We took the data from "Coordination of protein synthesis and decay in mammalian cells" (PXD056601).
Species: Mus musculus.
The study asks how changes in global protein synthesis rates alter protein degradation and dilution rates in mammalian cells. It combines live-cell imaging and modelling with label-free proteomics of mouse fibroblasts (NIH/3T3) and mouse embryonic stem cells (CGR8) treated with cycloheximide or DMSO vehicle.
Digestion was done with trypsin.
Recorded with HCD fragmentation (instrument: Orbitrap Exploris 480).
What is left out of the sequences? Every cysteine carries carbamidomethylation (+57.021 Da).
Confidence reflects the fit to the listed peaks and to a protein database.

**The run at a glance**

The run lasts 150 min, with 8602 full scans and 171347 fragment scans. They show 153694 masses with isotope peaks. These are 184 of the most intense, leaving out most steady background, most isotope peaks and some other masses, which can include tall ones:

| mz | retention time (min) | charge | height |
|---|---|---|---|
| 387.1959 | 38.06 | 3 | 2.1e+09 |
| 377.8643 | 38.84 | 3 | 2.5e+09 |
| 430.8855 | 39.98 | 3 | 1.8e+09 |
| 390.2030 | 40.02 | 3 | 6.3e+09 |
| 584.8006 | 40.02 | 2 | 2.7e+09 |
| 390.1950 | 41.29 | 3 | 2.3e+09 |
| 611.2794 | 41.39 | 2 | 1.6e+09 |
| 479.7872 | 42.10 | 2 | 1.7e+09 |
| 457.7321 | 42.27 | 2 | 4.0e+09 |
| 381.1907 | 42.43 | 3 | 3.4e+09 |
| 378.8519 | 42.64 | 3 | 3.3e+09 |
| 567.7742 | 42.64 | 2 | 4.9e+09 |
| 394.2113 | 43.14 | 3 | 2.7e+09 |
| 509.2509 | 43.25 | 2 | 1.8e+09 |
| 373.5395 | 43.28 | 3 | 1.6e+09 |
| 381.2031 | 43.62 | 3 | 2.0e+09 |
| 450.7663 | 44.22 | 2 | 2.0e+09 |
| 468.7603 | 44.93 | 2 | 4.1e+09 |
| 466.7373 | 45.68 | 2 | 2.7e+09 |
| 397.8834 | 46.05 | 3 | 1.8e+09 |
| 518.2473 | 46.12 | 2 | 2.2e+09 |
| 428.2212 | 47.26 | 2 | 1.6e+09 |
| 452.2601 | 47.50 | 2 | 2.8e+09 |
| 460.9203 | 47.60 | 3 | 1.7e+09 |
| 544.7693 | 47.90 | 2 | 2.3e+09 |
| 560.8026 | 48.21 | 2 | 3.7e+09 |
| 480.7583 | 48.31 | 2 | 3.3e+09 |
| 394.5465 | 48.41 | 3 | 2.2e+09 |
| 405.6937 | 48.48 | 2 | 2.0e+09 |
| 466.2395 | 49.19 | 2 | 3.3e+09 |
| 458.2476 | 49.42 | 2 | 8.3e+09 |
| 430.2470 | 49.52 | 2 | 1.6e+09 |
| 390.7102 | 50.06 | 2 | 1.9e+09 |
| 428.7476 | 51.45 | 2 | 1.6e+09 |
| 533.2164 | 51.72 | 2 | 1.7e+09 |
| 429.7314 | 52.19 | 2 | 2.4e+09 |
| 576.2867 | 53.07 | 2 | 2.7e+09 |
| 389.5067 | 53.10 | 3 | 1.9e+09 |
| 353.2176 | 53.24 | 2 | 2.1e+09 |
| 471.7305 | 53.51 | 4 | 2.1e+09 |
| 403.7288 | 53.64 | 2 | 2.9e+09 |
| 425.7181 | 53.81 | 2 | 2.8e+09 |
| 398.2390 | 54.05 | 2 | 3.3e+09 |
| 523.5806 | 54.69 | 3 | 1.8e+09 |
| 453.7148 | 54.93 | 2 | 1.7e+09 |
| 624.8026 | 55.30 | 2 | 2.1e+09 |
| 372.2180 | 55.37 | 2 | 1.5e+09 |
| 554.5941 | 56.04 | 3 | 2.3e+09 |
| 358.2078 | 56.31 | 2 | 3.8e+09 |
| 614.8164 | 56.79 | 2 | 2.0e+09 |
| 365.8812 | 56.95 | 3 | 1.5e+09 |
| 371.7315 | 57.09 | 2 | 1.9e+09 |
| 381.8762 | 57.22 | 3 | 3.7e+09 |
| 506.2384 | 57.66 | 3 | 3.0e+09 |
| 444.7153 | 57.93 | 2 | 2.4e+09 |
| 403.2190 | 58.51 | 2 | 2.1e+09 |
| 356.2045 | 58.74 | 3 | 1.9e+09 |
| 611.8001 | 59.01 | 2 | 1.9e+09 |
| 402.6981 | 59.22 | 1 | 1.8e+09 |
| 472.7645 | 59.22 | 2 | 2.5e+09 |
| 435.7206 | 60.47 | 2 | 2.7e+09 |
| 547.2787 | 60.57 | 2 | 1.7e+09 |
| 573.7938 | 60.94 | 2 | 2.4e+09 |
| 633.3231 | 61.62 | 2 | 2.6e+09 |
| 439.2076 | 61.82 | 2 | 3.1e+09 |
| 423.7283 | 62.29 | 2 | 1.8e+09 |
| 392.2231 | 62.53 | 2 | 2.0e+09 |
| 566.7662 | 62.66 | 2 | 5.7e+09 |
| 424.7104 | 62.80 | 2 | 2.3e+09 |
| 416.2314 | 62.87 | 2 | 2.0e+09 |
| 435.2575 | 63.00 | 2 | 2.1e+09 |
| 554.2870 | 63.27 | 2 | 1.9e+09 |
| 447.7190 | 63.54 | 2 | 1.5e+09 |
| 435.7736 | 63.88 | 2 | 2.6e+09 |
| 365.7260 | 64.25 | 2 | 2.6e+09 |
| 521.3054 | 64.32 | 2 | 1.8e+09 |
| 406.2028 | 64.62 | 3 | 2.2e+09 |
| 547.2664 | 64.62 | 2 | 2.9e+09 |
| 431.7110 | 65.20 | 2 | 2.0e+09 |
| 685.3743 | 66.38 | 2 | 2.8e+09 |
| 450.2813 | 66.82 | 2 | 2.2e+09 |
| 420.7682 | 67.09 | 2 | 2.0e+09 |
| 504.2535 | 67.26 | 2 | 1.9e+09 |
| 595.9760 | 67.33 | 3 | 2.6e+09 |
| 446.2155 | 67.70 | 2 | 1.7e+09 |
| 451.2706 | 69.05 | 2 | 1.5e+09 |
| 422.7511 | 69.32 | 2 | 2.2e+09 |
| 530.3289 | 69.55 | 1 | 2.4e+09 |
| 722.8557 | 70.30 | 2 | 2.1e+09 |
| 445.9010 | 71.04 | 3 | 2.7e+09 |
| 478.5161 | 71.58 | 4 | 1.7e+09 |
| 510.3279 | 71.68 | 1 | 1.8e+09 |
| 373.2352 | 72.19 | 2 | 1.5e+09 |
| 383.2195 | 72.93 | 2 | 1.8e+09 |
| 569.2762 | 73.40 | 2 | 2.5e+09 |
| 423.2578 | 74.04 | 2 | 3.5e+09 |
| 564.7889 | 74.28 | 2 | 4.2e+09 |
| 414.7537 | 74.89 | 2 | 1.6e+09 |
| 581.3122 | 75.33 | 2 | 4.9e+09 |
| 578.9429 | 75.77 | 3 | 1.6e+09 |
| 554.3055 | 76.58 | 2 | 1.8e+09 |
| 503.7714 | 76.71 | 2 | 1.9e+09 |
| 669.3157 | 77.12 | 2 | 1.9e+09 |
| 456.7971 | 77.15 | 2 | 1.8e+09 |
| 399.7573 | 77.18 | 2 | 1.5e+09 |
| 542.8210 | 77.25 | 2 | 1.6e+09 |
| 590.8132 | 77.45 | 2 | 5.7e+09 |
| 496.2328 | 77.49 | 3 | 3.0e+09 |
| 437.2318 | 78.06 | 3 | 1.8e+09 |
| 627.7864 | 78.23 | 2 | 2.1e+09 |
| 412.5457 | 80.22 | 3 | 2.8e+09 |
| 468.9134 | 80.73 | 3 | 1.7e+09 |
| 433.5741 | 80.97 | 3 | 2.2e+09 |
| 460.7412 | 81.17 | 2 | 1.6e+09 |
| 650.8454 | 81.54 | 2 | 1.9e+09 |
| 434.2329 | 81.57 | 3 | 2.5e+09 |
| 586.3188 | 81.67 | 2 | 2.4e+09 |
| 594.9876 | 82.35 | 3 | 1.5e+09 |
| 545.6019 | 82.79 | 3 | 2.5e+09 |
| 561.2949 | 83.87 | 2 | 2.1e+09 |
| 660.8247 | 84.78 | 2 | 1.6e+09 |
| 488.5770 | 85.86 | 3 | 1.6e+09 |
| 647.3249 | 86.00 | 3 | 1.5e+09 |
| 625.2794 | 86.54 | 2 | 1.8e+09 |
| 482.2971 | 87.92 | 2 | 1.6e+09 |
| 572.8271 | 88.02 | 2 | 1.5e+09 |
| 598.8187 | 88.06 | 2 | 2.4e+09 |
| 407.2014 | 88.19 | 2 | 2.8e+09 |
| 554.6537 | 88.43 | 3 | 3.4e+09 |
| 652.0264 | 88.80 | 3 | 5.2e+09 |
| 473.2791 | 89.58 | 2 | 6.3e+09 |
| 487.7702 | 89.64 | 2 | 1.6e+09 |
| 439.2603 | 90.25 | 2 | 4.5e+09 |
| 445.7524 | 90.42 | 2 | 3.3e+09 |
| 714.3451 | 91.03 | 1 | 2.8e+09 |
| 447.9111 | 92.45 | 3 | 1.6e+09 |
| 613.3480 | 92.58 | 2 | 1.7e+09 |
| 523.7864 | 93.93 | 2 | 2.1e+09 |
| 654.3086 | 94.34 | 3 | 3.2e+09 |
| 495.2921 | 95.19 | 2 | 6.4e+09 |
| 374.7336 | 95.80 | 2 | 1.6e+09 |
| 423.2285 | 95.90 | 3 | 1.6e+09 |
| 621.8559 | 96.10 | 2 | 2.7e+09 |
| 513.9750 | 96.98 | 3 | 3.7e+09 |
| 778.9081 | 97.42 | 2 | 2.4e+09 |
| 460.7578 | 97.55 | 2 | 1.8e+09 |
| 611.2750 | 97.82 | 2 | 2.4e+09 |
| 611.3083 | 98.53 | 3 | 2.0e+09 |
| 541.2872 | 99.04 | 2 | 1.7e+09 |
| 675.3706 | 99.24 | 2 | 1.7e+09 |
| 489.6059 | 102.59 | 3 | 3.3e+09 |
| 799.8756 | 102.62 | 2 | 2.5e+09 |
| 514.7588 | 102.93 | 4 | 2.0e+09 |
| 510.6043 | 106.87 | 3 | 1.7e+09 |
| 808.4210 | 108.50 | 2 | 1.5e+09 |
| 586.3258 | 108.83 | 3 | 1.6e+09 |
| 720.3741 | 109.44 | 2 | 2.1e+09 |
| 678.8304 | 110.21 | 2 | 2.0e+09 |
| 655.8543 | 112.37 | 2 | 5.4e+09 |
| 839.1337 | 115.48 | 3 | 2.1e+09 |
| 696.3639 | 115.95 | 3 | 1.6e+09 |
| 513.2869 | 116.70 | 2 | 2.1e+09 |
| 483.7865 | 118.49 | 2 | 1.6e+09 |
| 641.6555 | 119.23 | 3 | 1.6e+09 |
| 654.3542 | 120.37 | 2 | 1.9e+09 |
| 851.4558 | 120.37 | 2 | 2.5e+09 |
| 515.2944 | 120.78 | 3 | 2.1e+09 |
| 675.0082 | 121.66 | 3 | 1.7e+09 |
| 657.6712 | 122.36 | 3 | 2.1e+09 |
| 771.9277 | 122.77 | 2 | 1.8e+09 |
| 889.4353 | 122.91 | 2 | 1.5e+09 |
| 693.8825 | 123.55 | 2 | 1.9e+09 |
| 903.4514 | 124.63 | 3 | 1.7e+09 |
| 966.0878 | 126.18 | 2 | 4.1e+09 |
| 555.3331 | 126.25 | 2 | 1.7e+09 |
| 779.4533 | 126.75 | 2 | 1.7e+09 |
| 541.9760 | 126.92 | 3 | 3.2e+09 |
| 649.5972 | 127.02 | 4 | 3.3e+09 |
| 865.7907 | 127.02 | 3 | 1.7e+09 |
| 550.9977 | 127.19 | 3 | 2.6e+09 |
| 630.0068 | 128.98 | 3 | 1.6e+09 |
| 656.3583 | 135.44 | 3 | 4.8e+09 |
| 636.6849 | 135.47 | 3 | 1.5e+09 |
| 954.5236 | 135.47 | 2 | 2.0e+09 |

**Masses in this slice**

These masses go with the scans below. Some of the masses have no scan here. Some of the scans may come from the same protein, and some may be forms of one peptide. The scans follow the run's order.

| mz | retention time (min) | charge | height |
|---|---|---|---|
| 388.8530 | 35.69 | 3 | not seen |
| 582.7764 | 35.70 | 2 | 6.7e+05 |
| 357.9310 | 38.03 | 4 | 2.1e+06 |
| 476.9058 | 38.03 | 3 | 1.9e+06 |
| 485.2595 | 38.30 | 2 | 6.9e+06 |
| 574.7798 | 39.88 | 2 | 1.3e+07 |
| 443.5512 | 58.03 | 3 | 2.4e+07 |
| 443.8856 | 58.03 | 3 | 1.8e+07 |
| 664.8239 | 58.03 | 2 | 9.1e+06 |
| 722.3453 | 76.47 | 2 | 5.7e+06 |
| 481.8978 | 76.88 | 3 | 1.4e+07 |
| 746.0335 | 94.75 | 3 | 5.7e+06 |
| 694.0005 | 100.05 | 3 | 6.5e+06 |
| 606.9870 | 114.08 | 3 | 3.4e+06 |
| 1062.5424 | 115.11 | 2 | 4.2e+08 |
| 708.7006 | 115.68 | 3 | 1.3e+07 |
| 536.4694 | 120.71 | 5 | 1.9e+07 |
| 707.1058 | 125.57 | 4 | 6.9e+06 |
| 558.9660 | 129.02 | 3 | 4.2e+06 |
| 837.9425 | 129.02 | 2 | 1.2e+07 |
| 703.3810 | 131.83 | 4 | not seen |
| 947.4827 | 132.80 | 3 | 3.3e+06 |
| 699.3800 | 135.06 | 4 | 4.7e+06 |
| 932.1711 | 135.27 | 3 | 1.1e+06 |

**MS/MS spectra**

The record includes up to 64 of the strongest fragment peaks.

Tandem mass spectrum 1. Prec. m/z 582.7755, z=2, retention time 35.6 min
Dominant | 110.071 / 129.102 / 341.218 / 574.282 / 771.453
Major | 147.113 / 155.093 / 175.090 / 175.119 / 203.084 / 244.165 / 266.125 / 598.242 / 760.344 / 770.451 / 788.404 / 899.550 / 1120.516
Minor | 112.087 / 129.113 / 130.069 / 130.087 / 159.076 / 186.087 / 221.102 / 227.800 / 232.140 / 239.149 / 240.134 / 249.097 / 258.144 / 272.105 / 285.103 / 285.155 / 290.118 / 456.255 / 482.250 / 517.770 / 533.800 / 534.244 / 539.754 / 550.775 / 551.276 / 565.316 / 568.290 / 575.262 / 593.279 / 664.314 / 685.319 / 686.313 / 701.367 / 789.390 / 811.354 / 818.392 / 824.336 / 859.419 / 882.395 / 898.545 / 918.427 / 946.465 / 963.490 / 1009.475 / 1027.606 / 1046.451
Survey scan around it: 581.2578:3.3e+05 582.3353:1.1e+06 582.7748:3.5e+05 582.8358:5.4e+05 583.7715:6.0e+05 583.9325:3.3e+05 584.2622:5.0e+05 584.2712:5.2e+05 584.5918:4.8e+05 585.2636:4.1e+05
Peaks accounted for: y1 (147.113), y2 (244.165), y3 (341.218), b2 (285.103), b5 (598.242), b7 (824.336), y1-H2O (129.102), y1-NH3 (130.087), y9-CH4SO (963.490), y9-H2O (1009.475), b2-CH4SO (221.102), b5-CH4SO (534.244), precursor-CH4SO²⁺ (550.775), Imm-H (110.071)
Candidates: {"HM[Oxidation]QANPEPPK": 0.99}
Looks chimeric with: VGQAM[Oxidation]ASTEEK/2 at m/z 583.77, with b3 (285.155), y5 (593.279), y6 (664.314), y7 (811.354)

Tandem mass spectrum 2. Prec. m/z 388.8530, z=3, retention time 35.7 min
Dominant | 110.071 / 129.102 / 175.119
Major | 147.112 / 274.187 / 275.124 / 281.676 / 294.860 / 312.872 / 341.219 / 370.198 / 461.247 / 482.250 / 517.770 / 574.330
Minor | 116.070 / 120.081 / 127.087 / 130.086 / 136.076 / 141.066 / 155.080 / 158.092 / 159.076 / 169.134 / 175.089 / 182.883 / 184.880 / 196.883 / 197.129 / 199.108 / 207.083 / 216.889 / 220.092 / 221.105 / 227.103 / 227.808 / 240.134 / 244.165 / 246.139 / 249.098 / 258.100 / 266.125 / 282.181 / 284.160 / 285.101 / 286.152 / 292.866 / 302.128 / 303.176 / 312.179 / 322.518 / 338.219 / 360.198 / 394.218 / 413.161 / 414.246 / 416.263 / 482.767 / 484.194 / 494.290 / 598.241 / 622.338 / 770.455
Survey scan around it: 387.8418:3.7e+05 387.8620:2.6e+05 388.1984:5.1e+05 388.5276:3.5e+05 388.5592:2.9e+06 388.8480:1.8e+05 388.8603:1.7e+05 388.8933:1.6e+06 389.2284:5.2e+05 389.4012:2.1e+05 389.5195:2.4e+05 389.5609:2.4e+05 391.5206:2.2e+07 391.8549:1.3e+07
The same neutral mass as scan 1, at another charge and at about the same time. The peaks in common include that scan's b2, b5, y1, y2 and y3.
Peaks accounted for: y1 (147.112), y2 (244.165), y3 (341.219), y5²⁺ (284.160), b2 (285.101), b3 (413.161), b3²⁺ (207.083), b4 (484.194), b5 (598.241), y1-H2O (129.102), y1-NH3 (130.086), b2-CH4SO (221.105), Imm-H (110.071)
Candidates: {"HM[Oxidation]QANPEPPK": 0.99}
Looks chimeric with: HQKPVLTGQR/3 at m/z 388.56, with y1 (175.119), b2 (266.125), y2 (303.176), y3 (360.198), b3 (394.218), y4 (461.247), y5 (574.330), y7 (770.455)

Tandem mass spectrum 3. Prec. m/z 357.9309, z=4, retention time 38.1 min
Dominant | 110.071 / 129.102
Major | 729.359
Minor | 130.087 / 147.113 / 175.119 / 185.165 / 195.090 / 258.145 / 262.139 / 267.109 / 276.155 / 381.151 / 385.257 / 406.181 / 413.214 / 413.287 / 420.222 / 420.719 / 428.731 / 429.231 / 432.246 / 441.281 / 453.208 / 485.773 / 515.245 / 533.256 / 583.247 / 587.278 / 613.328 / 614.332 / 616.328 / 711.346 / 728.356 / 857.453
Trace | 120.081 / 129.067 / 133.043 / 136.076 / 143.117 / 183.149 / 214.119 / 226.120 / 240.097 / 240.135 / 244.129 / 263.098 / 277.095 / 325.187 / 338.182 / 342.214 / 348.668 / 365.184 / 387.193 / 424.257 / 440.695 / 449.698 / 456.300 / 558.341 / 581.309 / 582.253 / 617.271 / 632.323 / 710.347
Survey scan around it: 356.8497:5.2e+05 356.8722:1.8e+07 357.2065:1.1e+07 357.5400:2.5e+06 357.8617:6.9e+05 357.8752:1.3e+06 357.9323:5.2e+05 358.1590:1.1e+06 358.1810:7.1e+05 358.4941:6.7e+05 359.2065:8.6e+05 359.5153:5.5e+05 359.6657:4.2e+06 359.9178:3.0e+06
Peaks accounted for: y1 (147.113), y2 (262.139), y4 (432.246), y7²⁺ (338.182), b2 (195.090), b4 (381.151), b6 (617.271), b8²⁺ (406.181), b9²⁺ (449.698), y1-H2O (129.102), y1-NH3 (130.087), y2-H2O (244.129), b9-H2O²⁺ (440.695), Imm-H (110.071)
Candidates: {"HGADVHHGSVGLDK": 0.99}

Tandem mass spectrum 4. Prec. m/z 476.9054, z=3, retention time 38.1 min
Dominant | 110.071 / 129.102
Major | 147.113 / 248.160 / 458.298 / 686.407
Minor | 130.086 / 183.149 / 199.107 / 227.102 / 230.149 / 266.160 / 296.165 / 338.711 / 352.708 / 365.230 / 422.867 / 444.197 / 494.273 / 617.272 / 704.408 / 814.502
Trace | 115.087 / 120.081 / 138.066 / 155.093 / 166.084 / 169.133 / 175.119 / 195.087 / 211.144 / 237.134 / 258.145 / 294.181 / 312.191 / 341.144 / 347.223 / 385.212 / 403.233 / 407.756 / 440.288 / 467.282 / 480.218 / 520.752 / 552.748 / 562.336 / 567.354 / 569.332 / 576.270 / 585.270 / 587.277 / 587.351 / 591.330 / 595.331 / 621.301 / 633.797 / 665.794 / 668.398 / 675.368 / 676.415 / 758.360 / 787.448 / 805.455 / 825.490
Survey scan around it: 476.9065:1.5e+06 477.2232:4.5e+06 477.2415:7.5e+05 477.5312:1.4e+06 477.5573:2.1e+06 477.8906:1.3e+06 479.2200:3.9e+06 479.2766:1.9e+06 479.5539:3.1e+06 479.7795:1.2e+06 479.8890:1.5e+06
Same neutral mass as scan 3, at another charge and at about the same time. The peaks in common include scan 3's b2, b6 and y1.
Peaks accounted for: y1 (147.113), y5²⁺ (266.160), y7 (675.368), b2 (195.087), b5 (480.218), b6 (617.272), y1-H2O (129.102), y1-NH3 (130.086), Imm-H (110.071)
Candidates: {"HGADVHHGSVGLDK": 0.60}

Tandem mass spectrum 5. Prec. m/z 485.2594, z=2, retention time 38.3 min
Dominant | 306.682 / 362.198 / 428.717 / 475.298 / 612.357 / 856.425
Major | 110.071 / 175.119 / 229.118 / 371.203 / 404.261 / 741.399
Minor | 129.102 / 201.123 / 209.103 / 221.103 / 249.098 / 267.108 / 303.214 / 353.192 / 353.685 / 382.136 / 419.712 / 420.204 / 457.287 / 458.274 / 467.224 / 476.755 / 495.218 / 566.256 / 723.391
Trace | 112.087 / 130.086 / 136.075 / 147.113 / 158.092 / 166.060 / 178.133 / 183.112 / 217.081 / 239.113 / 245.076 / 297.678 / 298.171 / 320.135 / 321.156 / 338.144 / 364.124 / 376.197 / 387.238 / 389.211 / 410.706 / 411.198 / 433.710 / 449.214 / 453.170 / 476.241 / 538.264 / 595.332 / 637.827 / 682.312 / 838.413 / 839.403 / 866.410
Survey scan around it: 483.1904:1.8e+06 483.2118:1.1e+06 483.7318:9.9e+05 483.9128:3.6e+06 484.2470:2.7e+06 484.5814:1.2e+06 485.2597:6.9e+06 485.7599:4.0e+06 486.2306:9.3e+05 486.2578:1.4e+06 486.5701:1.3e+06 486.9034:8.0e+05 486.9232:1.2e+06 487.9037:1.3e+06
Peaks accounted for: y1 (175.119), y2 (303.214), y3 (404.261), y4 (475.298), y5 (612.357), y5²⁺ (306.682), y6 (741.399), y6²⁺ (371.203), y7 (856.425), y7²⁺ (428.717), b2 (229.118), b4 (495.218), b5 (566.256), y1-NH3 (158.092), y3-NH3 (387.238), y4-H2O (457.287), y4-NH3 (458.274), y5-NH3 (595.332), y5-H2O²⁺ (297.678), y5-NH3²⁺ (298.171), y6-H2O (723.391), y6-H2O²⁺ (362.198), y7-H2O (838.413), y7-NH3 (839.403), y7-H2O²⁺ (419.712), y7-NH3²⁺ (420.204), a2 (201.123), a4 (467.224), a5 (538.264), int HA (209.103), int DE-CO (217.081), int EH-CO (239.113), int DE (245.076), int EH-H2O (249.098), int EH (267.108), int EHA-H2O (320.135), int EHA (338.144), int DEH-H2O (364.124), int DEH (382.136), int DEHA (453.170), Imm-H (110.071), Imm-R-NH3 (112.087)
Candidates: {"IDEHATKR": 0.99}

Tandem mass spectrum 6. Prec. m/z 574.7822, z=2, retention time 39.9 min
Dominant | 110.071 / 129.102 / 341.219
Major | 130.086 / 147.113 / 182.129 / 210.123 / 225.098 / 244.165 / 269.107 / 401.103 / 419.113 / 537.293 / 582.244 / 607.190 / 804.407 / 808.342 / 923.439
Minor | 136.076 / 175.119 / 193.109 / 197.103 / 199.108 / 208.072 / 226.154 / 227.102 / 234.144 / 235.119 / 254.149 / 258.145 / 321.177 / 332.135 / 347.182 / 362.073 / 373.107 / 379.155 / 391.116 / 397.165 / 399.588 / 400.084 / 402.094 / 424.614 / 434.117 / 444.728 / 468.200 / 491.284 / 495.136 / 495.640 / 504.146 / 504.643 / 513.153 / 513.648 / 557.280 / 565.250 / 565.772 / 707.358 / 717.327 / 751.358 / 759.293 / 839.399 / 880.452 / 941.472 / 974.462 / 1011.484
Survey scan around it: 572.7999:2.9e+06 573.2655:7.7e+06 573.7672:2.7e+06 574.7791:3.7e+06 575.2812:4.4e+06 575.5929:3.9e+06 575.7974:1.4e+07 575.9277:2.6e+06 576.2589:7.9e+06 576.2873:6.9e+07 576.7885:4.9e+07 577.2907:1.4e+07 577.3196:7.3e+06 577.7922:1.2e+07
Compared with scan 1, this peptide measures about 15.99 Da lighter. Shared peaks include scan 1's y1, y2 and y3. Shifted by that mass: that scan's b5 to 582.244, b7 to 808.342.
Peaks accounted for: y1 (147.113), y2 (244.165), y3 (341.219), y8 (880.452), y9 (1011.484), b2 (269.107), b3 (397.165), b4 (468.200), b5 (582.244), b7 (808.342), y1-H2O (129.102), y1-NH3 (130.086), y2-H2O (226.154), b3-H2O (379.155), precursor-H2O²⁺ (565.772), Imm-H (110.071)
Candidates: {"HMQANPEPPK": 0.90}

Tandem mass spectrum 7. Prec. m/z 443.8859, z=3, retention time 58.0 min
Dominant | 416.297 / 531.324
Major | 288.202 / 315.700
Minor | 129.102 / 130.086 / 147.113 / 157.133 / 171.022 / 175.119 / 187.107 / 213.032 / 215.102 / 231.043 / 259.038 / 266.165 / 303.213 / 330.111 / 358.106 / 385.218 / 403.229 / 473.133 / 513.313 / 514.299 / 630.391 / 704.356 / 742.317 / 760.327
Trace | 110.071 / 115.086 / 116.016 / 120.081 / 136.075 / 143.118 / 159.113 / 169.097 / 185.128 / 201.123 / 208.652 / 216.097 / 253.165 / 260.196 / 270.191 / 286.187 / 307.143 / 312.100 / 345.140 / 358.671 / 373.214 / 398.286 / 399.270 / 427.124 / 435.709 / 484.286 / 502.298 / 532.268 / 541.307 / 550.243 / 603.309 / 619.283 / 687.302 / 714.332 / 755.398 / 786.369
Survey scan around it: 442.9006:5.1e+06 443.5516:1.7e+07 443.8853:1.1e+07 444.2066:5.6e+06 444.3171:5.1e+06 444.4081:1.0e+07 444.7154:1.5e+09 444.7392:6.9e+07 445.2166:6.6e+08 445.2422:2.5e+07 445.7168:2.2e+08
Peaks accounted for: y1 (147.113), y2 (307.143), y4 (550.243), y5 (687.302), y6 (786.369), b2 (187.107), y1-H2O (129.102), y1-NH3 (130.086), b2-H2O (169.097), a2 (159.113), Imm-H (110.071)
Candidates: {"VSQEVVHGWCK via the M+1 peak": 0.90}

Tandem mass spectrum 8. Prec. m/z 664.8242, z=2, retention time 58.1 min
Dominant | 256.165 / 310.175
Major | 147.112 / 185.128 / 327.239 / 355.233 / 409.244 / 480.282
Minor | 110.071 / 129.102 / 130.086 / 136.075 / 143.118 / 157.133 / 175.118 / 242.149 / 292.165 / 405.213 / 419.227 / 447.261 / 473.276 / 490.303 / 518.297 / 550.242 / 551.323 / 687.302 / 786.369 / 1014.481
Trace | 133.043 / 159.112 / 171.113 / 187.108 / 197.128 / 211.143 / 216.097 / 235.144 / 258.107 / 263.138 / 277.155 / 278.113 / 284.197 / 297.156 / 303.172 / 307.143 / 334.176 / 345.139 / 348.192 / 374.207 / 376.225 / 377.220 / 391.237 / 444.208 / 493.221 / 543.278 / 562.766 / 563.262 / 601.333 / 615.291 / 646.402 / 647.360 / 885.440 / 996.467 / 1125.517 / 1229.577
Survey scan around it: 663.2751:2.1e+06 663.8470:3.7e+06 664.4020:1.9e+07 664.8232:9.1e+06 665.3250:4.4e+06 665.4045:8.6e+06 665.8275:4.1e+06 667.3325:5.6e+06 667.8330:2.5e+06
Peaks accounted for: y1 (147.112), y2 (307.143), y3 (493.221), y4 (550.242), y5 (687.302), y6 (786.369), y7 (885.440), y8 (1014.481), y10 (1229.577), y10²⁺ (615.291), b2 (187.108), b4 (444.208), b5 (543.278), y1-H2O (129.102), y1-NH3 (130.086), y8-H2O (996.467), y9-NH3 (1125.517), y9-H2O²⁺ (562.766), y9-NH3²⁺ (563.262), b3-H2O (297.156), a2 (159.112), Imm-H (110.071), Imm-C(cam) (133.043)
Candidates: {"VSQEVVHGWCK": 0.99}

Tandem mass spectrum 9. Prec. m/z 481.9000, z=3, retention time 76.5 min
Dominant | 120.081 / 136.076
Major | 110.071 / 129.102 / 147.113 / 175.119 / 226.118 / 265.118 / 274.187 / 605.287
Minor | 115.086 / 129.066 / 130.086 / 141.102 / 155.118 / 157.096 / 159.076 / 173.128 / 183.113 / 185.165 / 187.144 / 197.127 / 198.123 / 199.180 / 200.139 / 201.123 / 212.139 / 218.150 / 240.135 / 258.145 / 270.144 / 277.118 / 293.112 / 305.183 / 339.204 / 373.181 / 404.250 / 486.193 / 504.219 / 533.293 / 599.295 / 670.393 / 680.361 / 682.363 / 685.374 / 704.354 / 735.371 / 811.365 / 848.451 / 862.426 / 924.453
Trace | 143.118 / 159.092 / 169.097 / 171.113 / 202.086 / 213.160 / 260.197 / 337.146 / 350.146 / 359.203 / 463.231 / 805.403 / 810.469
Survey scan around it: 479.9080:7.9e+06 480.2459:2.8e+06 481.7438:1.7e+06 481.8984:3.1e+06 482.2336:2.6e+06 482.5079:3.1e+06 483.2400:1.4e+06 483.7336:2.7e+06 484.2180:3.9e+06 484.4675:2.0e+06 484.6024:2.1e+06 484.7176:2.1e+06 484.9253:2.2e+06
Peaks accounted for: y1 (147.113), y2 (218.150), y3 (305.183), y4 (404.250), y5 (533.293), y6 (680.361), b2 (258.145), y1-H2O (129.102), y1-NH3 (130.086), y2-H2O (200.139), y2-NH3 (201.123), b2-H2O (240.135), Imm-F (120.081), Imm-Y (136.076)
Candidates: {"EKDMPYFEVSAK": 0.99}

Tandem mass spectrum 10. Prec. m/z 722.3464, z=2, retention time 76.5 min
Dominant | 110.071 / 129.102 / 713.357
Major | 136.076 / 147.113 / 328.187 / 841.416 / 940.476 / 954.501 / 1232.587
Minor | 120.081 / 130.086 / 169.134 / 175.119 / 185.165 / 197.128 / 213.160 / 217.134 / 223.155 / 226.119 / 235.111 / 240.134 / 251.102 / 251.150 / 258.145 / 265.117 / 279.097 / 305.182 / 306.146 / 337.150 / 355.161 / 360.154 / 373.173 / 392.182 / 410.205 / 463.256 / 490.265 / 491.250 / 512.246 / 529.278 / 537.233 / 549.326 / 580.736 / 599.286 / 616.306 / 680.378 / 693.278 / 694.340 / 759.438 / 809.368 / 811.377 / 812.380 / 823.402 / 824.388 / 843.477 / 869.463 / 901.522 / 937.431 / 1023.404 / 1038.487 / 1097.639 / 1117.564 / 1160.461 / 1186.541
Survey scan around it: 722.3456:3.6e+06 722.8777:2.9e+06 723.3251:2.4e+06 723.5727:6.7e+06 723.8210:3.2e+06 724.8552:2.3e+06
Same neutral mass as scan 9, at another charge and at about the same time. Recurring here: that scan's b2, y1 and y3.
Peaks accounted for: y1 (147.113), y3 (305.182), y8 (940.476), y10 (1186.541), b2 (258.145), b3 (373.173), y1-H2O (129.102), y1-NH3 (130.086), b2-H2O (240.134), b3-H2O (355.161), b8-NH3 (1023.404), Imm-F (120.081), Imm-Y (136.076)
Candidates: {"EKDMPYFEVSAK": 0.90}

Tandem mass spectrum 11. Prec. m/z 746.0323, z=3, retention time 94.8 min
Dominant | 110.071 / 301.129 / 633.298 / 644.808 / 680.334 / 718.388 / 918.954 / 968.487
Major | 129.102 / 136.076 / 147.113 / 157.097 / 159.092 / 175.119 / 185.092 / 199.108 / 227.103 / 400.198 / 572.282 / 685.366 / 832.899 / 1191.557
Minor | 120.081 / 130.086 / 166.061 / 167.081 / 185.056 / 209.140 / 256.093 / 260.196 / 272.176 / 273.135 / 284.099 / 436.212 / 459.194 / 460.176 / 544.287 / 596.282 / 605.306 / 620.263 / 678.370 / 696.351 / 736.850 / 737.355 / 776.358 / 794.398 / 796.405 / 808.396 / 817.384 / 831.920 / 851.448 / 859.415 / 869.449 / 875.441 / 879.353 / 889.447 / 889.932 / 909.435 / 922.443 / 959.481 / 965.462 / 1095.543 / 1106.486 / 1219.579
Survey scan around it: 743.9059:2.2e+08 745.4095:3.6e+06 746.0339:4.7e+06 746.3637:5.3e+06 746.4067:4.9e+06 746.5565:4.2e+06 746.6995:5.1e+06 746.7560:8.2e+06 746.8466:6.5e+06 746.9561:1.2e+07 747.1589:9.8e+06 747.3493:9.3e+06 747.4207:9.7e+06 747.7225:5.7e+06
Peaks accounted for: y1 (175.119), y5 (678.370), y14²⁺ (796.405), y15²⁺ (831.920), y16²⁺ (875.441), y17²⁺ (918.954), y18²⁺ (968.487), b2 (301.129), b3 (400.198), y7-NH3 (889.447), y18-H2O²⁺ (959.481), a2 (273.135), Imm-H (110.071), Imm-F (120.081), Imm-Y (136.076)
Candidates: {"YHVSSAAQAGCVVLDEAFRR": 0.90}
Looks chimeric with: SFSHLLPSPEPSPEGSYVGQHSQGLGGHYADSYLK/5 at m/z 746.56, with y1 (147.113), y2 (260.196), b5 (572.282), b6 (685.366), y6 (696.351), y7 (859.415), b8 (869.449), b10 (1095.543)

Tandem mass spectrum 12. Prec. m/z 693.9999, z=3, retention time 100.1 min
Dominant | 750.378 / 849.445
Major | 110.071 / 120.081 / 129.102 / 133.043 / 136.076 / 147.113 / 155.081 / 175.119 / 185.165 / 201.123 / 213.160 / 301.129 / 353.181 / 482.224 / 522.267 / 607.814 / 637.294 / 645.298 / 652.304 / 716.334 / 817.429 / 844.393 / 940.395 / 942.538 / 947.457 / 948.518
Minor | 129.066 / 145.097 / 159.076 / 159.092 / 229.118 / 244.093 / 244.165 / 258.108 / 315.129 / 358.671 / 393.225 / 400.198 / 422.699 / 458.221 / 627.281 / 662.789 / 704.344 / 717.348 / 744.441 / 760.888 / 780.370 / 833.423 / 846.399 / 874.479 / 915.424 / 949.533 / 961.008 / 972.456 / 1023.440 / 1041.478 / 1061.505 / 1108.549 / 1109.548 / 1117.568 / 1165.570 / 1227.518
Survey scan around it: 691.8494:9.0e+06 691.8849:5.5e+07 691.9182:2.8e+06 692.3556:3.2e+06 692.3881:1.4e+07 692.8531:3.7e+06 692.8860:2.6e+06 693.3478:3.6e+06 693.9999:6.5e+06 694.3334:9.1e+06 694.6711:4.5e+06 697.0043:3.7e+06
Relative to scan 11, this peptide measures about 156.10 Da lighter. The peaks in common include scan 11's b2, b3 and y1. Shifted by that mass: scan 11's y5 to 522.267 (y4 here).
Peaks accounted for: y1 (175.119), y3 (393.225), y4 (522.267), y5 (637.294), y6 (750.378), y7 (849.445), y8 (948.518), y9 (1108.549), y10 (1165.570), b2 (301.129), b3 (400.198), b6 (645.298), b7 (716.334), b7²⁺ (358.671), b8 (844.393), b8²⁺ (422.699), b9 (915.424), b9²⁺ (458.221), b10 (972.456), b6-H2O (627.281), int AG (129.066), int SA (159.076), int VL-CO (185.165), int LD-CO (201.123), int VL (213.160), int LD (229.118), Imm-H (110.071), Imm-F (120.081), Imm-C(cam) (133.043), Imm-Y (136.076), y9 M+1 (1109.548)
Candidates: {"YHVSSAAQAGCVVLDEAFR": 0.99}

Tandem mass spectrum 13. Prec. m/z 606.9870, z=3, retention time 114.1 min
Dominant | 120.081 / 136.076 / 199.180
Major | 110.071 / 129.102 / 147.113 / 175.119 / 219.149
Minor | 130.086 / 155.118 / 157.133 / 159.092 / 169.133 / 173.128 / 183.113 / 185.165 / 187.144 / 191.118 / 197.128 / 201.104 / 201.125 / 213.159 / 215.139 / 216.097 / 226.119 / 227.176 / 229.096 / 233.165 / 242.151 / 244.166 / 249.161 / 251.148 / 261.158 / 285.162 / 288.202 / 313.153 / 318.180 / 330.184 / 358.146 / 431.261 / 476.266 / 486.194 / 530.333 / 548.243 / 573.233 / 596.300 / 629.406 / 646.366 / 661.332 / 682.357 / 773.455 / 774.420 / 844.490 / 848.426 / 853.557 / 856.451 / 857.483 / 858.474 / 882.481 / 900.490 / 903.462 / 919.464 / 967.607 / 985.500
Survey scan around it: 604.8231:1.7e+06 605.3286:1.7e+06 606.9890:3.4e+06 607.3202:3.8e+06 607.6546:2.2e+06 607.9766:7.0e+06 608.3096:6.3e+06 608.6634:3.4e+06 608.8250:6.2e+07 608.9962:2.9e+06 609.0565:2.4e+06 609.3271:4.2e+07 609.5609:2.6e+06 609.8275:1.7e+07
Peaks accounted for: y1 (147.113), y2 (261.158), y3 (318.180), y4 (431.261), y5 (530.333), y6 (629.406), y8 (857.483), b2 (227.176), y1-H2O (129.102), y1-NH3 (130.086), a2 (199.180), int MVV (330.184), int PME (358.146), int PMEQS (573.233), Imm-Y (136.076)
Candidates: {"IIPMEQSYPMVVLGNK": 0.99}
Looks chimeric with: RFDEILEASDGIMVAR/3 at m/z 607.97, with y1 (175.119), y4 (476.266), b5 (661.332), b6 (774.420), b7 (903.462), y9 (919.464)

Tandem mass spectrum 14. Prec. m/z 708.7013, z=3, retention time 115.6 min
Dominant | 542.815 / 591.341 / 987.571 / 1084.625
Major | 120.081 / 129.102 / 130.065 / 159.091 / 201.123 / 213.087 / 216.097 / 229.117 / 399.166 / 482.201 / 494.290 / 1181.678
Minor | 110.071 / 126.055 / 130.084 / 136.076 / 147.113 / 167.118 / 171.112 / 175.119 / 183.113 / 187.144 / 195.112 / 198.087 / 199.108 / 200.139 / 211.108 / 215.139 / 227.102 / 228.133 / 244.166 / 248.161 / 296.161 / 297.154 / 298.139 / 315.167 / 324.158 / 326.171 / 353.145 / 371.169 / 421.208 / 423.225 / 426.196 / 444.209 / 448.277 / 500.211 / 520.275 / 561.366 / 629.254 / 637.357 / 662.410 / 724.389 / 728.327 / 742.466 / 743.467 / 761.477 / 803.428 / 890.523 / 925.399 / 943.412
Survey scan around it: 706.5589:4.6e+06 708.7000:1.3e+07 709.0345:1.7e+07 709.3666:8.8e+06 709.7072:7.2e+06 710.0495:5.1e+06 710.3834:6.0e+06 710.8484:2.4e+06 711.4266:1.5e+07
Peaks accounted for: y1 (147.113), y2 (248.161), y4 (448.277), y5 (561.366), y6 (662.410), y7 (761.477), y8 (890.523), y9 (987.571), y9²⁺ (494.290), y10 (1084.625), y10²⁺ (542.815), y11 (1181.678), y11²⁺ (591.341), b2 (229.117), b4 (444.209), b8 (943.412), y1-H2O (129.102), y1-NH3 (130.084), y7-H2O (743.467), b2-H2O (211.108), b3-H2O (298.139), b4-H2O (426.196), b8-H2O (925.399), a2 (201.123), int PP-CO (167.118), int TP-CO (171.112), int TL-CO (187.144), int PP (195.112), int SQ-H2O (198.087), int TP (199.108), int PD (213.087), int TL (215.139), int SQ (216.097), int PE (227.102), int TPP (296.161), int VSQ-H2O (297.154), int VSQ (315.167), int PPE (324.158), int PEV (326.171), int PDW (399.166), int PPPE (421.208), int PPEV (423.225), int PDWT (500.211), int PPPEV (520.275), int PPEVTL (637.357), Imm-W (159.091)
Candidates: {"EVSQPDWTPPPEVTLSLTK": 0.99}

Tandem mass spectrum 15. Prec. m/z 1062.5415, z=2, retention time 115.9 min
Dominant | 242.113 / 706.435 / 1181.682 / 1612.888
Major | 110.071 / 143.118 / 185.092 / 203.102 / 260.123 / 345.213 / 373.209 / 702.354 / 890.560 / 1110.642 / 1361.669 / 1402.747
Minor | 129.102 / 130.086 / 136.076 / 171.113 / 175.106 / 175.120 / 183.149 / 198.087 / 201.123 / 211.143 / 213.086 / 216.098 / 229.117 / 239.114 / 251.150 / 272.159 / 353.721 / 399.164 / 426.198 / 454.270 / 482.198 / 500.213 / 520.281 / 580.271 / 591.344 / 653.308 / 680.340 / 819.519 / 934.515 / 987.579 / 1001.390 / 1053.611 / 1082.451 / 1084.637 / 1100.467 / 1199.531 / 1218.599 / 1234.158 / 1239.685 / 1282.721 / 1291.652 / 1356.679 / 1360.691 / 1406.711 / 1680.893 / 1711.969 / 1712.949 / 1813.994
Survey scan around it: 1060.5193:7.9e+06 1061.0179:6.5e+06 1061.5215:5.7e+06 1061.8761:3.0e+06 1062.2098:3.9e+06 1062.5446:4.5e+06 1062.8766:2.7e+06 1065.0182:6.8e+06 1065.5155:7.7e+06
The same neutral mass as scan 14, at another charge and at about the same time. Shared peaks include that scan's b2, y9, y10, y11 and y11²⁺.
Peaks accounted for: y9 (987.579), y10 (1084.637), y11 (1181.682), y11²⁺ (591.344), y12 (1282.721), y15 (1680.893), b2 (229.117), y1-H2O (129.102), y1-NH3 (130.086), b4-H2O (426.198), a2 (201.123)
Candidates: {"EVSQPDWTPPPEVTLSLTK": 0.90}
Looks chimeric with: TTGIVMDSGDGVTHTVPIYEGYALPHAILR/3 at m/z 1061.88, with y1 (175.120), b2 (203.102), b3 (260.123), b4 (373.209), y6 (706.435), y7 (819.519), y8 (890.560), y10 (1110.642), y11 (1239.685), y12 (1402.747), y14 (1612.888), y15 (1711.969)

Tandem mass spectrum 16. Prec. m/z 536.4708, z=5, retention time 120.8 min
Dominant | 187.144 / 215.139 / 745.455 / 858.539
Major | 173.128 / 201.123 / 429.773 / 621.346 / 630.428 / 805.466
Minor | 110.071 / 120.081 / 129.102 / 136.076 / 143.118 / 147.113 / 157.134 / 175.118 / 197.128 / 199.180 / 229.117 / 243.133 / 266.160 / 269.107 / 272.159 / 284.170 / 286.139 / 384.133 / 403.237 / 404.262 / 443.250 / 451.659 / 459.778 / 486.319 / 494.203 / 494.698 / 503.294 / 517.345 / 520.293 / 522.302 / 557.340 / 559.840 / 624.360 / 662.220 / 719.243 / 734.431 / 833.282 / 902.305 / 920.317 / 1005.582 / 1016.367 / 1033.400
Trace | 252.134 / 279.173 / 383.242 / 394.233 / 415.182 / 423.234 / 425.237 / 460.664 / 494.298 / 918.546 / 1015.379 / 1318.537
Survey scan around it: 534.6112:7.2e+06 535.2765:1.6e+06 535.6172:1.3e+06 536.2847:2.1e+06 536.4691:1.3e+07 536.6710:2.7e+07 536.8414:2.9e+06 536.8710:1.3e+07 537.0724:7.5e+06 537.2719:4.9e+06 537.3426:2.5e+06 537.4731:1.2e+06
Peaks accounted for: y1 (147.113), y2 (284.170), y3 (383.242), y4 (520.293), y5 (621.346), y6 (734.431), y7 (805.466), y7²⁺ (403.237), y8 (918.546), y8²⁺ (459.778), y9 (1005.582), y9²⁺ (503.294), y10²⁺ (559.840), y11²⁺ (624.360), b2 (269.107), b3 (384.133), b5 (662.220), b6 (719.243), b7 (833.282), b8 (920.317), b8²⁺ (460.664), b9 (1033.400), b12 (1318.537), y1-H2O (129.102), y2-H2O (266.160), y7-H2O²⁺ (394.233), b8-H2O (902.305), b8-H2O²⁺ (451.659), b9-H2O (1015.379), b9-NH3 (1016.367), int SIA (272.159), int LDG (286.139), int DGLE (415.182), int AITH (423.234), int LELS (443.250), Imm-H (110.071), Imm-Y (136.076)
Candidates: {"MHDYDGNSLLDGLELSIAITHVHK": 0.99}

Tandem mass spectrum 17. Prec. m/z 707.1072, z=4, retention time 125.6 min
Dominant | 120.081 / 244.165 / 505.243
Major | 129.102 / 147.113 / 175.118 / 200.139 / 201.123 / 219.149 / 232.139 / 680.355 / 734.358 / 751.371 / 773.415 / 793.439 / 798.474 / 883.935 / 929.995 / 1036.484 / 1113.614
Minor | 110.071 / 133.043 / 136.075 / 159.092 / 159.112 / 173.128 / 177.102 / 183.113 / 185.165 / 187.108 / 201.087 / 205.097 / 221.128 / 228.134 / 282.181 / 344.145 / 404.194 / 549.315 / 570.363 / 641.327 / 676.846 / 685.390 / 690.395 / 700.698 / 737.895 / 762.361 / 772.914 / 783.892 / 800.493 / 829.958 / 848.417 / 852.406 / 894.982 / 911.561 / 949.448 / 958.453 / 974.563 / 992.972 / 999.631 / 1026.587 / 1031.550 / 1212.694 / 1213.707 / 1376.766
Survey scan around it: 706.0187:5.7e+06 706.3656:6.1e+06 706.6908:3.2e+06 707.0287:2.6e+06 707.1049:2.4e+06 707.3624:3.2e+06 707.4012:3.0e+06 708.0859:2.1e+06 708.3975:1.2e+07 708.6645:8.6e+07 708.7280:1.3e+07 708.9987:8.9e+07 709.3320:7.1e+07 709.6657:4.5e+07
Peaks accounted for: y1 (175.118), y4 (549.315), y5 (680.355), y6 (793.439), b15²⁺ (751.371), b17²⁺ (852.406), b19-H2O²⁺ (958.453), a2 (185.165), int VGA (228.134), Imm-H (110.071), Imm-F (120.081)
Candidates: {"LVGATHIVTGHNADDMAETVLMNFLR": 0.60}

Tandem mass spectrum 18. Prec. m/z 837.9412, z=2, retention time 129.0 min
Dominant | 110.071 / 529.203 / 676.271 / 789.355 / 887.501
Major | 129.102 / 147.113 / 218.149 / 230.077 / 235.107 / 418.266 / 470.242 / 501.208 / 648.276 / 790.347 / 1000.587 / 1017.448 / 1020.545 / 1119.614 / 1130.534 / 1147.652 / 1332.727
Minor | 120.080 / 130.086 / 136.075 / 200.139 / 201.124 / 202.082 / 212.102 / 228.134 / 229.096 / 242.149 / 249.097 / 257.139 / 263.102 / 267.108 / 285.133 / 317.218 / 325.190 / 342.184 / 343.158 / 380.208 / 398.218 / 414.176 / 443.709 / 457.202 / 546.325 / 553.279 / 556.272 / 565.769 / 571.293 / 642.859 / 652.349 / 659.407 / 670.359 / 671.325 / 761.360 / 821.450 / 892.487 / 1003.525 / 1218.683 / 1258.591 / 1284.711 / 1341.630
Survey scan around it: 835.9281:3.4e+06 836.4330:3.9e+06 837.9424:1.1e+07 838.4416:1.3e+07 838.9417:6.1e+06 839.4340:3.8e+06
Peaks accounted for: y7 (821.450), y8 (892.487), y9 (1020.545), y10 (1119.614), y11 (1218.683), y12 (1332.727), b2 (230.077), b3 (343.158), b4 (457.202), b5 (556.272), y9-NH3 (1003.525), a2 (202.082), Imm-F (120.080)
Candidates: {"NDINVVQAFEVLASR": 0.99}

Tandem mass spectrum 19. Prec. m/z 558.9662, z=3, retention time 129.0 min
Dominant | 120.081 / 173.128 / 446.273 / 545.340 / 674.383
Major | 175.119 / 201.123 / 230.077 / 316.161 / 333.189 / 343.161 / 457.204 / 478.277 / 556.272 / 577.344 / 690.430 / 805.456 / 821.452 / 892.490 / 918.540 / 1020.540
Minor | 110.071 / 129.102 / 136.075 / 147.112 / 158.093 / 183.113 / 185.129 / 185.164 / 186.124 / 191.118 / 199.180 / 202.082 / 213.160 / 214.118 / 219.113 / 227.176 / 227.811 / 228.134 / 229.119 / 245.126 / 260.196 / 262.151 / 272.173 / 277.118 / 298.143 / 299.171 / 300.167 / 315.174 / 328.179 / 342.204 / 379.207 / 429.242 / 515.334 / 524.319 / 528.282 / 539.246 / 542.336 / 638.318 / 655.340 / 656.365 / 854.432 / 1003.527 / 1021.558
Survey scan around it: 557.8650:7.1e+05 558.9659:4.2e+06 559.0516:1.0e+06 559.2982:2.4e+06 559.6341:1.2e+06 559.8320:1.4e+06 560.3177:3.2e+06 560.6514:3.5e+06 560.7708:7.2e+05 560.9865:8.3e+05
Same neutral mass as scan 18, at another charge and at about the same time. Shared peaks include that scan's b2, b3, b4, b5, y7, y8 and y9.
Peaks accounted for: y1 (175.119), y2 (262.151), y3 (333.189), y4 (446.273), y5 (545.340), y6 (674.383), y7 (821.452), y8 (892.490), y9 (1020.540), b2 (230.077), b3 (343.161), b4 (457.204), b5 (556.272), b6 (655.340), b8 (854.432), y1-NH3 (158.093), y2-NH3 (245.126), y3-H2O (315.174), y3-NH3 (316.161), y4-NH3 (429.242), y9-NH3 (1003.527), b5-NH3 (539.246), b6-NH3 (638.318), a2 (202.082), int LA (185.129), int VL-CO (185.164), int NV-CO (186.124), int AF-CO (191.118), int DI-CO (201.123), int VL (213.160), int NV (214.118), int AF (219.113), int IN (228.134), int DI (229.119), int FE (277.118), int VQA (299.171), int EVL (342.204), Imm-F (120.081)
Candidates: {"NDINVVQAFEVLASR": 0.99}

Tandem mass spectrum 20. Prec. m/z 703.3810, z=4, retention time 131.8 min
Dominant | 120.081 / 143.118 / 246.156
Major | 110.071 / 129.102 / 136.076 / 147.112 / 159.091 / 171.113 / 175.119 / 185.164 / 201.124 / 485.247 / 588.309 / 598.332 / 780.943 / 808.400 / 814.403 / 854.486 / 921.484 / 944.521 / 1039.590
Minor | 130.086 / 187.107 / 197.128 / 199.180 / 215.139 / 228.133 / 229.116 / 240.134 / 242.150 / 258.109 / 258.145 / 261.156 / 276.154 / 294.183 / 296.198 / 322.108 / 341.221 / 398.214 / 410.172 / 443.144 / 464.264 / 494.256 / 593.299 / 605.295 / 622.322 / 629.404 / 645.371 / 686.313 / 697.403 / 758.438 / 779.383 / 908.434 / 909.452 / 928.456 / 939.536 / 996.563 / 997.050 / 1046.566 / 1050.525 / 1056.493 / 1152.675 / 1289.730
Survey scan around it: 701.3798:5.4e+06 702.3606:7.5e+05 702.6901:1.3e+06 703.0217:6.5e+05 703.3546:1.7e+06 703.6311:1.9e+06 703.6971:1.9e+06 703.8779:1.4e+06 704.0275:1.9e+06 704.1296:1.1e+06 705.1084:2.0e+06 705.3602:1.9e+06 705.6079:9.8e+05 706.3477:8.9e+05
Peaks accounted for: y1 (147.112), y2 (261.156), y3 (398.214), y4 (485.247), y5 (598.332), y6 (697.403), y9 (1039.590), y10 (1152.675), y11 (1289.730), y11²⁺ (645.371), y14²⁺ (780.943), y15²⁺ (854.486), y17²⁺ (939.536), y18²⁺ (996.563), b2 (171.113), b3 (258.145), b6 (605.295), y1-H2O (129.102), y1-NH3 (130.086), b3-H2O (240.134), b18-NH3²⁺ (928.456), a2 (143.118), int IT-H2O (197.128), int IS (201.124), int IT (215.139), int LD (229.116), int QL (242.150), int SSM[Oxidation] (322.108), int QLV (341.221), Imm-H (110.071), Imm-F (120.081)
Candidates: {"GISSM[Oxidation]LDVNGLFSLAHITQLVLSHNK": 0.90}

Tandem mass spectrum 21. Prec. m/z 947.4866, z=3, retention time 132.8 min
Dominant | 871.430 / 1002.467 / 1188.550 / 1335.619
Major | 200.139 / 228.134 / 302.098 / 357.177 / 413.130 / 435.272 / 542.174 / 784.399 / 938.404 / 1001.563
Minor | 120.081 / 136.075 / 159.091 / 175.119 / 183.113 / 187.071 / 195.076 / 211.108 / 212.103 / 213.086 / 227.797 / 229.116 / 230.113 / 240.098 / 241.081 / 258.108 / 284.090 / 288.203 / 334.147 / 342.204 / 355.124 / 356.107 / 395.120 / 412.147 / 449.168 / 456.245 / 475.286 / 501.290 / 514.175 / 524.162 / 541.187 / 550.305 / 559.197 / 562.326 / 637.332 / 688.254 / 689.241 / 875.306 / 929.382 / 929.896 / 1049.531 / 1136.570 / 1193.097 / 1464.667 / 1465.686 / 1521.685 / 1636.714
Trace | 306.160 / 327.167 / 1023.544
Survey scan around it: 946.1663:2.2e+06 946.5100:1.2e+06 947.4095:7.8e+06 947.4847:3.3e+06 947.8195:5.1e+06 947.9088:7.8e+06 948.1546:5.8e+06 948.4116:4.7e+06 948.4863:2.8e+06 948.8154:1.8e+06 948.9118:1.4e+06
Peaks accounted for: y4 (475.286), y5 (562.326), y9 (1001.563), y9²⁺ (501.290), y19²⁺ (1136.570), y20²⁺ (1193.097), b2 (228.134), b3 (357.177), b4 (456.245), b2-NH3 (211.108), b10-NH3 (1188.550), a2 (200.139), int PTQ (327.167), int LEV (342.204), Imm-F (120.081)
Candidates: {"NLEVLNFFNNQIEELPTQISSLQK plus a sodium ion in place of a proton (+21.982 Da), site not determined": 0.40}

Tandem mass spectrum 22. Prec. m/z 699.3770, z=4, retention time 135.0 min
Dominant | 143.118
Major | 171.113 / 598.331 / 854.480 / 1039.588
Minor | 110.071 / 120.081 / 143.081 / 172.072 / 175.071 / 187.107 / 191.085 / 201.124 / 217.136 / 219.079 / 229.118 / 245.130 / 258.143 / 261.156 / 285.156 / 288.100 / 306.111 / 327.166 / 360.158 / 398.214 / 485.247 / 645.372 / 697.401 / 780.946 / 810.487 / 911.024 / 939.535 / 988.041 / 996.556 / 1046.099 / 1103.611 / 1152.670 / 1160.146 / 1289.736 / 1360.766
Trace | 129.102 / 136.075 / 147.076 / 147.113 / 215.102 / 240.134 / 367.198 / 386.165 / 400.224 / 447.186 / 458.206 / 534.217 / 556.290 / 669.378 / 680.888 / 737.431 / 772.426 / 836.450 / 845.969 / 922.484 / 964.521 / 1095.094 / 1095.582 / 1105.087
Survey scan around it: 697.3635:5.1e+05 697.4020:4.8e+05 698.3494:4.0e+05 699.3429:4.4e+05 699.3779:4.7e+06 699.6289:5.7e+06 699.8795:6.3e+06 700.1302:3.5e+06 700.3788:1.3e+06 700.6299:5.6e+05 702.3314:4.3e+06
Against scan 20, the neutral mass is about 16.02 Da lighter. Recurring here: scan 20's y9, y10, y11, y11²⁺, y14²⁺, y15²⁺, y17²⁺ and y18²⁺.
Peaks accounted for: y1 (147.113), y2 (261.156), y3 (398.214), y4 (485.247), y5 (598.331), y6 (697.401), y7 (810.487), y9 (1039.588), y10 (1152.670), y11 (1289.736), y11²⁺ (645.372), y12 (1360.766), y12²⁺ (680.888), y13²⁺ (737.431), y14²⁺ (780.946), y15²⁺ (854.480), y16²⁺ (911.024), y17²⁺ (939.535), y18²⁺ (996.556), y19²⁺ (1046.099), y20²⁺ (1103.611), y21²⁺ (1160.146), b2 (171.113), b3 (258.143), y1-H2O (129.102), y14-NH3²⁺ (772.426), y15-NH3²⁺ (845.969), y18-NH3²⁺ (988.041), y20-NH3²⁺ (1095.094), b3-H2O (240.134), b4-H2O (327.166), b5-H2O (458.206), a2 (143.118), int SS-CO (147.076), int NG (172.072), int SS (175.071), int DV-CO (187.107), int SM-CO (191.085), int IS (201.124), int DV (215.102), int ML-CO (217.136), int SM (219.079), int LD (229.118), int ML (245.130), int NGL (285.156), int SSM-H2O (288.100), int SSM (306.111), int MLD (360.158), int DVNG (386.165), Imm-H (110.071), Imm-F (120.081)
Candidates: {"GISSMLDVNGLFSLAHITQLVLSHNK": 0.99}

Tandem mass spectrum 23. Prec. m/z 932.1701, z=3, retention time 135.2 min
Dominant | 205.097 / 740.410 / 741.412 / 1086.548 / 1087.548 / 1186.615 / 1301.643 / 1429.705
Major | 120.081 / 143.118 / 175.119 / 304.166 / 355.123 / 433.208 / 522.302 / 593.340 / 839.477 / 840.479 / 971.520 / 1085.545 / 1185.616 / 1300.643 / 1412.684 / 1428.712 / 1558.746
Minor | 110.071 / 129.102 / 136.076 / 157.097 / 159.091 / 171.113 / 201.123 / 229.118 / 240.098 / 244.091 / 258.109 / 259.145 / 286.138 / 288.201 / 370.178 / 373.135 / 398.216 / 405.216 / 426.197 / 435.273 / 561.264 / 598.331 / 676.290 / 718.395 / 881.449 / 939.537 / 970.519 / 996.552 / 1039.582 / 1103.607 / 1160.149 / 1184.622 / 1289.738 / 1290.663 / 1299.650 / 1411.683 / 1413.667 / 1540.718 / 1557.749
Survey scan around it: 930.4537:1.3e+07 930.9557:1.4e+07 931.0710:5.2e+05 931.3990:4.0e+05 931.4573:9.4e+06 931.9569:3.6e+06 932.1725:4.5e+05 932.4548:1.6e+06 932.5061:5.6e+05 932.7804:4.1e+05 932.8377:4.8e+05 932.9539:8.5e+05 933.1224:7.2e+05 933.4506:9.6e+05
Same neutral mass as scan 22, at another charge and at about the same time. Recurring here: scan 22's y3, y5, y9, y11, y17²⁺, y18²⁺, y20²⁺ and y21²⁺.
Peaks accounted for: y3 (398.216), y5 (598.331), y9 (1039.582), y11 (1289.738), y17²⁺ (939.537), y18²⁺ (996.552), y20²⁺ (1103.607), y21²⁺ (1160.149), b2 (171.113), b11 (1087.548), y1-H2O (129.102), a2 (143.118), Imm-H (110.071), Imm-F (120.081)
Candidates: {"GISSMLDVNGLFSLAHITQLVLSHNK": 0.90}

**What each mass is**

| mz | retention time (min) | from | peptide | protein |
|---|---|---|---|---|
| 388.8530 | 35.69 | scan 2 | HM[Oxidation]QANPEPPK | Rsu1 |
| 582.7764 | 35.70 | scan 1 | HM[Oxidation]QANPEPPK | Rsu1 |
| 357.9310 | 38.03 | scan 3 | HGADVHHGSVGLDK | Mcfd2 |
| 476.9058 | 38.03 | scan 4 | HGADVHHGSVGLDK (uncertain) | Mcfd2, if the peptide is right |
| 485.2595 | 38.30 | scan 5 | IDEHATKR | Pdia4 |
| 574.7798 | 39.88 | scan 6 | HMQANPEPPK | Rsu1 |
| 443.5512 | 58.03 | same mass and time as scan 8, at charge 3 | VSQEVVHGWCK | Rab7b |
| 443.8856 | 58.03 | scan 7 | VSQEVVHGWCK via the M+1 peak | Rab7b |
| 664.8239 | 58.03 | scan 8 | VSQEVVHGWCK | Rab7b |
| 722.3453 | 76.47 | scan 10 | EKDMPYFEVSAK | Rab7b |
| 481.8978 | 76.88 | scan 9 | EKDMPYFEVSAK | Rab7b |
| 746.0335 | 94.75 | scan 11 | YHVSSAAQAGCVVLDEAFRR | Hexa |
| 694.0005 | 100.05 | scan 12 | YHVSSAAQAGCVVLDEAFR | Hexa |
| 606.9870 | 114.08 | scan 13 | IIPMEQSYPMVVLGNK | Rab7b |
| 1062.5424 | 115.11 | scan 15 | EVSQPDWTPPPEVTLSLTK | Pdia4 |
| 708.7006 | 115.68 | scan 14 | EVSQPDWTPPPEVTLSLTK | Pdia4 |
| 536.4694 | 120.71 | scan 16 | MHDYDGNSLLDGLELSIAITHVHK | Mcfd2 |
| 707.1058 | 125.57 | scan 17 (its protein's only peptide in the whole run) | LVGATHIVTGHNADDMAETVLMNFLR (uncertain) | Ctu1, if the peptide is right (rests on one peptide) |
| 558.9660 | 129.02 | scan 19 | NDINVVQAFEVLASR | Rab7b |
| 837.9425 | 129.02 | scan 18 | NDINVVQAFEVLASR | Rab7b |
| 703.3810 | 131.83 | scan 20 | GISSM[Oxidation]LDVNGLFSLAHITQLVLSHNK | Rsu1 |
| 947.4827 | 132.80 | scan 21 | NLEVLNFFNNQIEELPTQISSLQK with a sodium ion in place of a proton (+21.982 Da); the site is not settled (only a guess) | Rsu1, if the peptide is right |
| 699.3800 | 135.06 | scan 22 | GISSMLDVNGLFSLAHITQLVLSHNK | Rsu1 |
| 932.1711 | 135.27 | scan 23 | GISSMLDVNGLFSLAHITQLVLSHNK | Rsu1 |

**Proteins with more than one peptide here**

- Scans 1, 2, 6, 20, 22 and 23: 2 peptides of Ras suppressor protein 1 (Rsu1, Q01730). These scans cover residues 26-51 and 249-258 of its 277 residues. Scan 21 may belong here too.
- Scans 3 and 16: 2 peptides of Multiple coagulation factor deficiency protein 2 homolog (Mcfd2, Q8K5B2). These scans cover residues 29-42 and 78-101 of its 145 residues. Scan 4 may belong here too.
- Scans 5, 14 and 15: 2 peptides of Protein disulfide-isomerase A4 (Pdia4, P08003). These scans cover residues 159-177 and 624-631 of its 638 residues.
- Scans 7, 8, 9, 10, 13, 18 and 19: 4 peptides of Ras-related protein Rab-7b (Rab7b, Q8VEA8). These scans cover residues 110-125 and 133-170 of its 199 residues.
- Scans 11 and 12: 2 peptides of Beta-hexosaminidase subunit alpha (Hexa, P29416). These scans cover residues 48-67 of its 528 residues.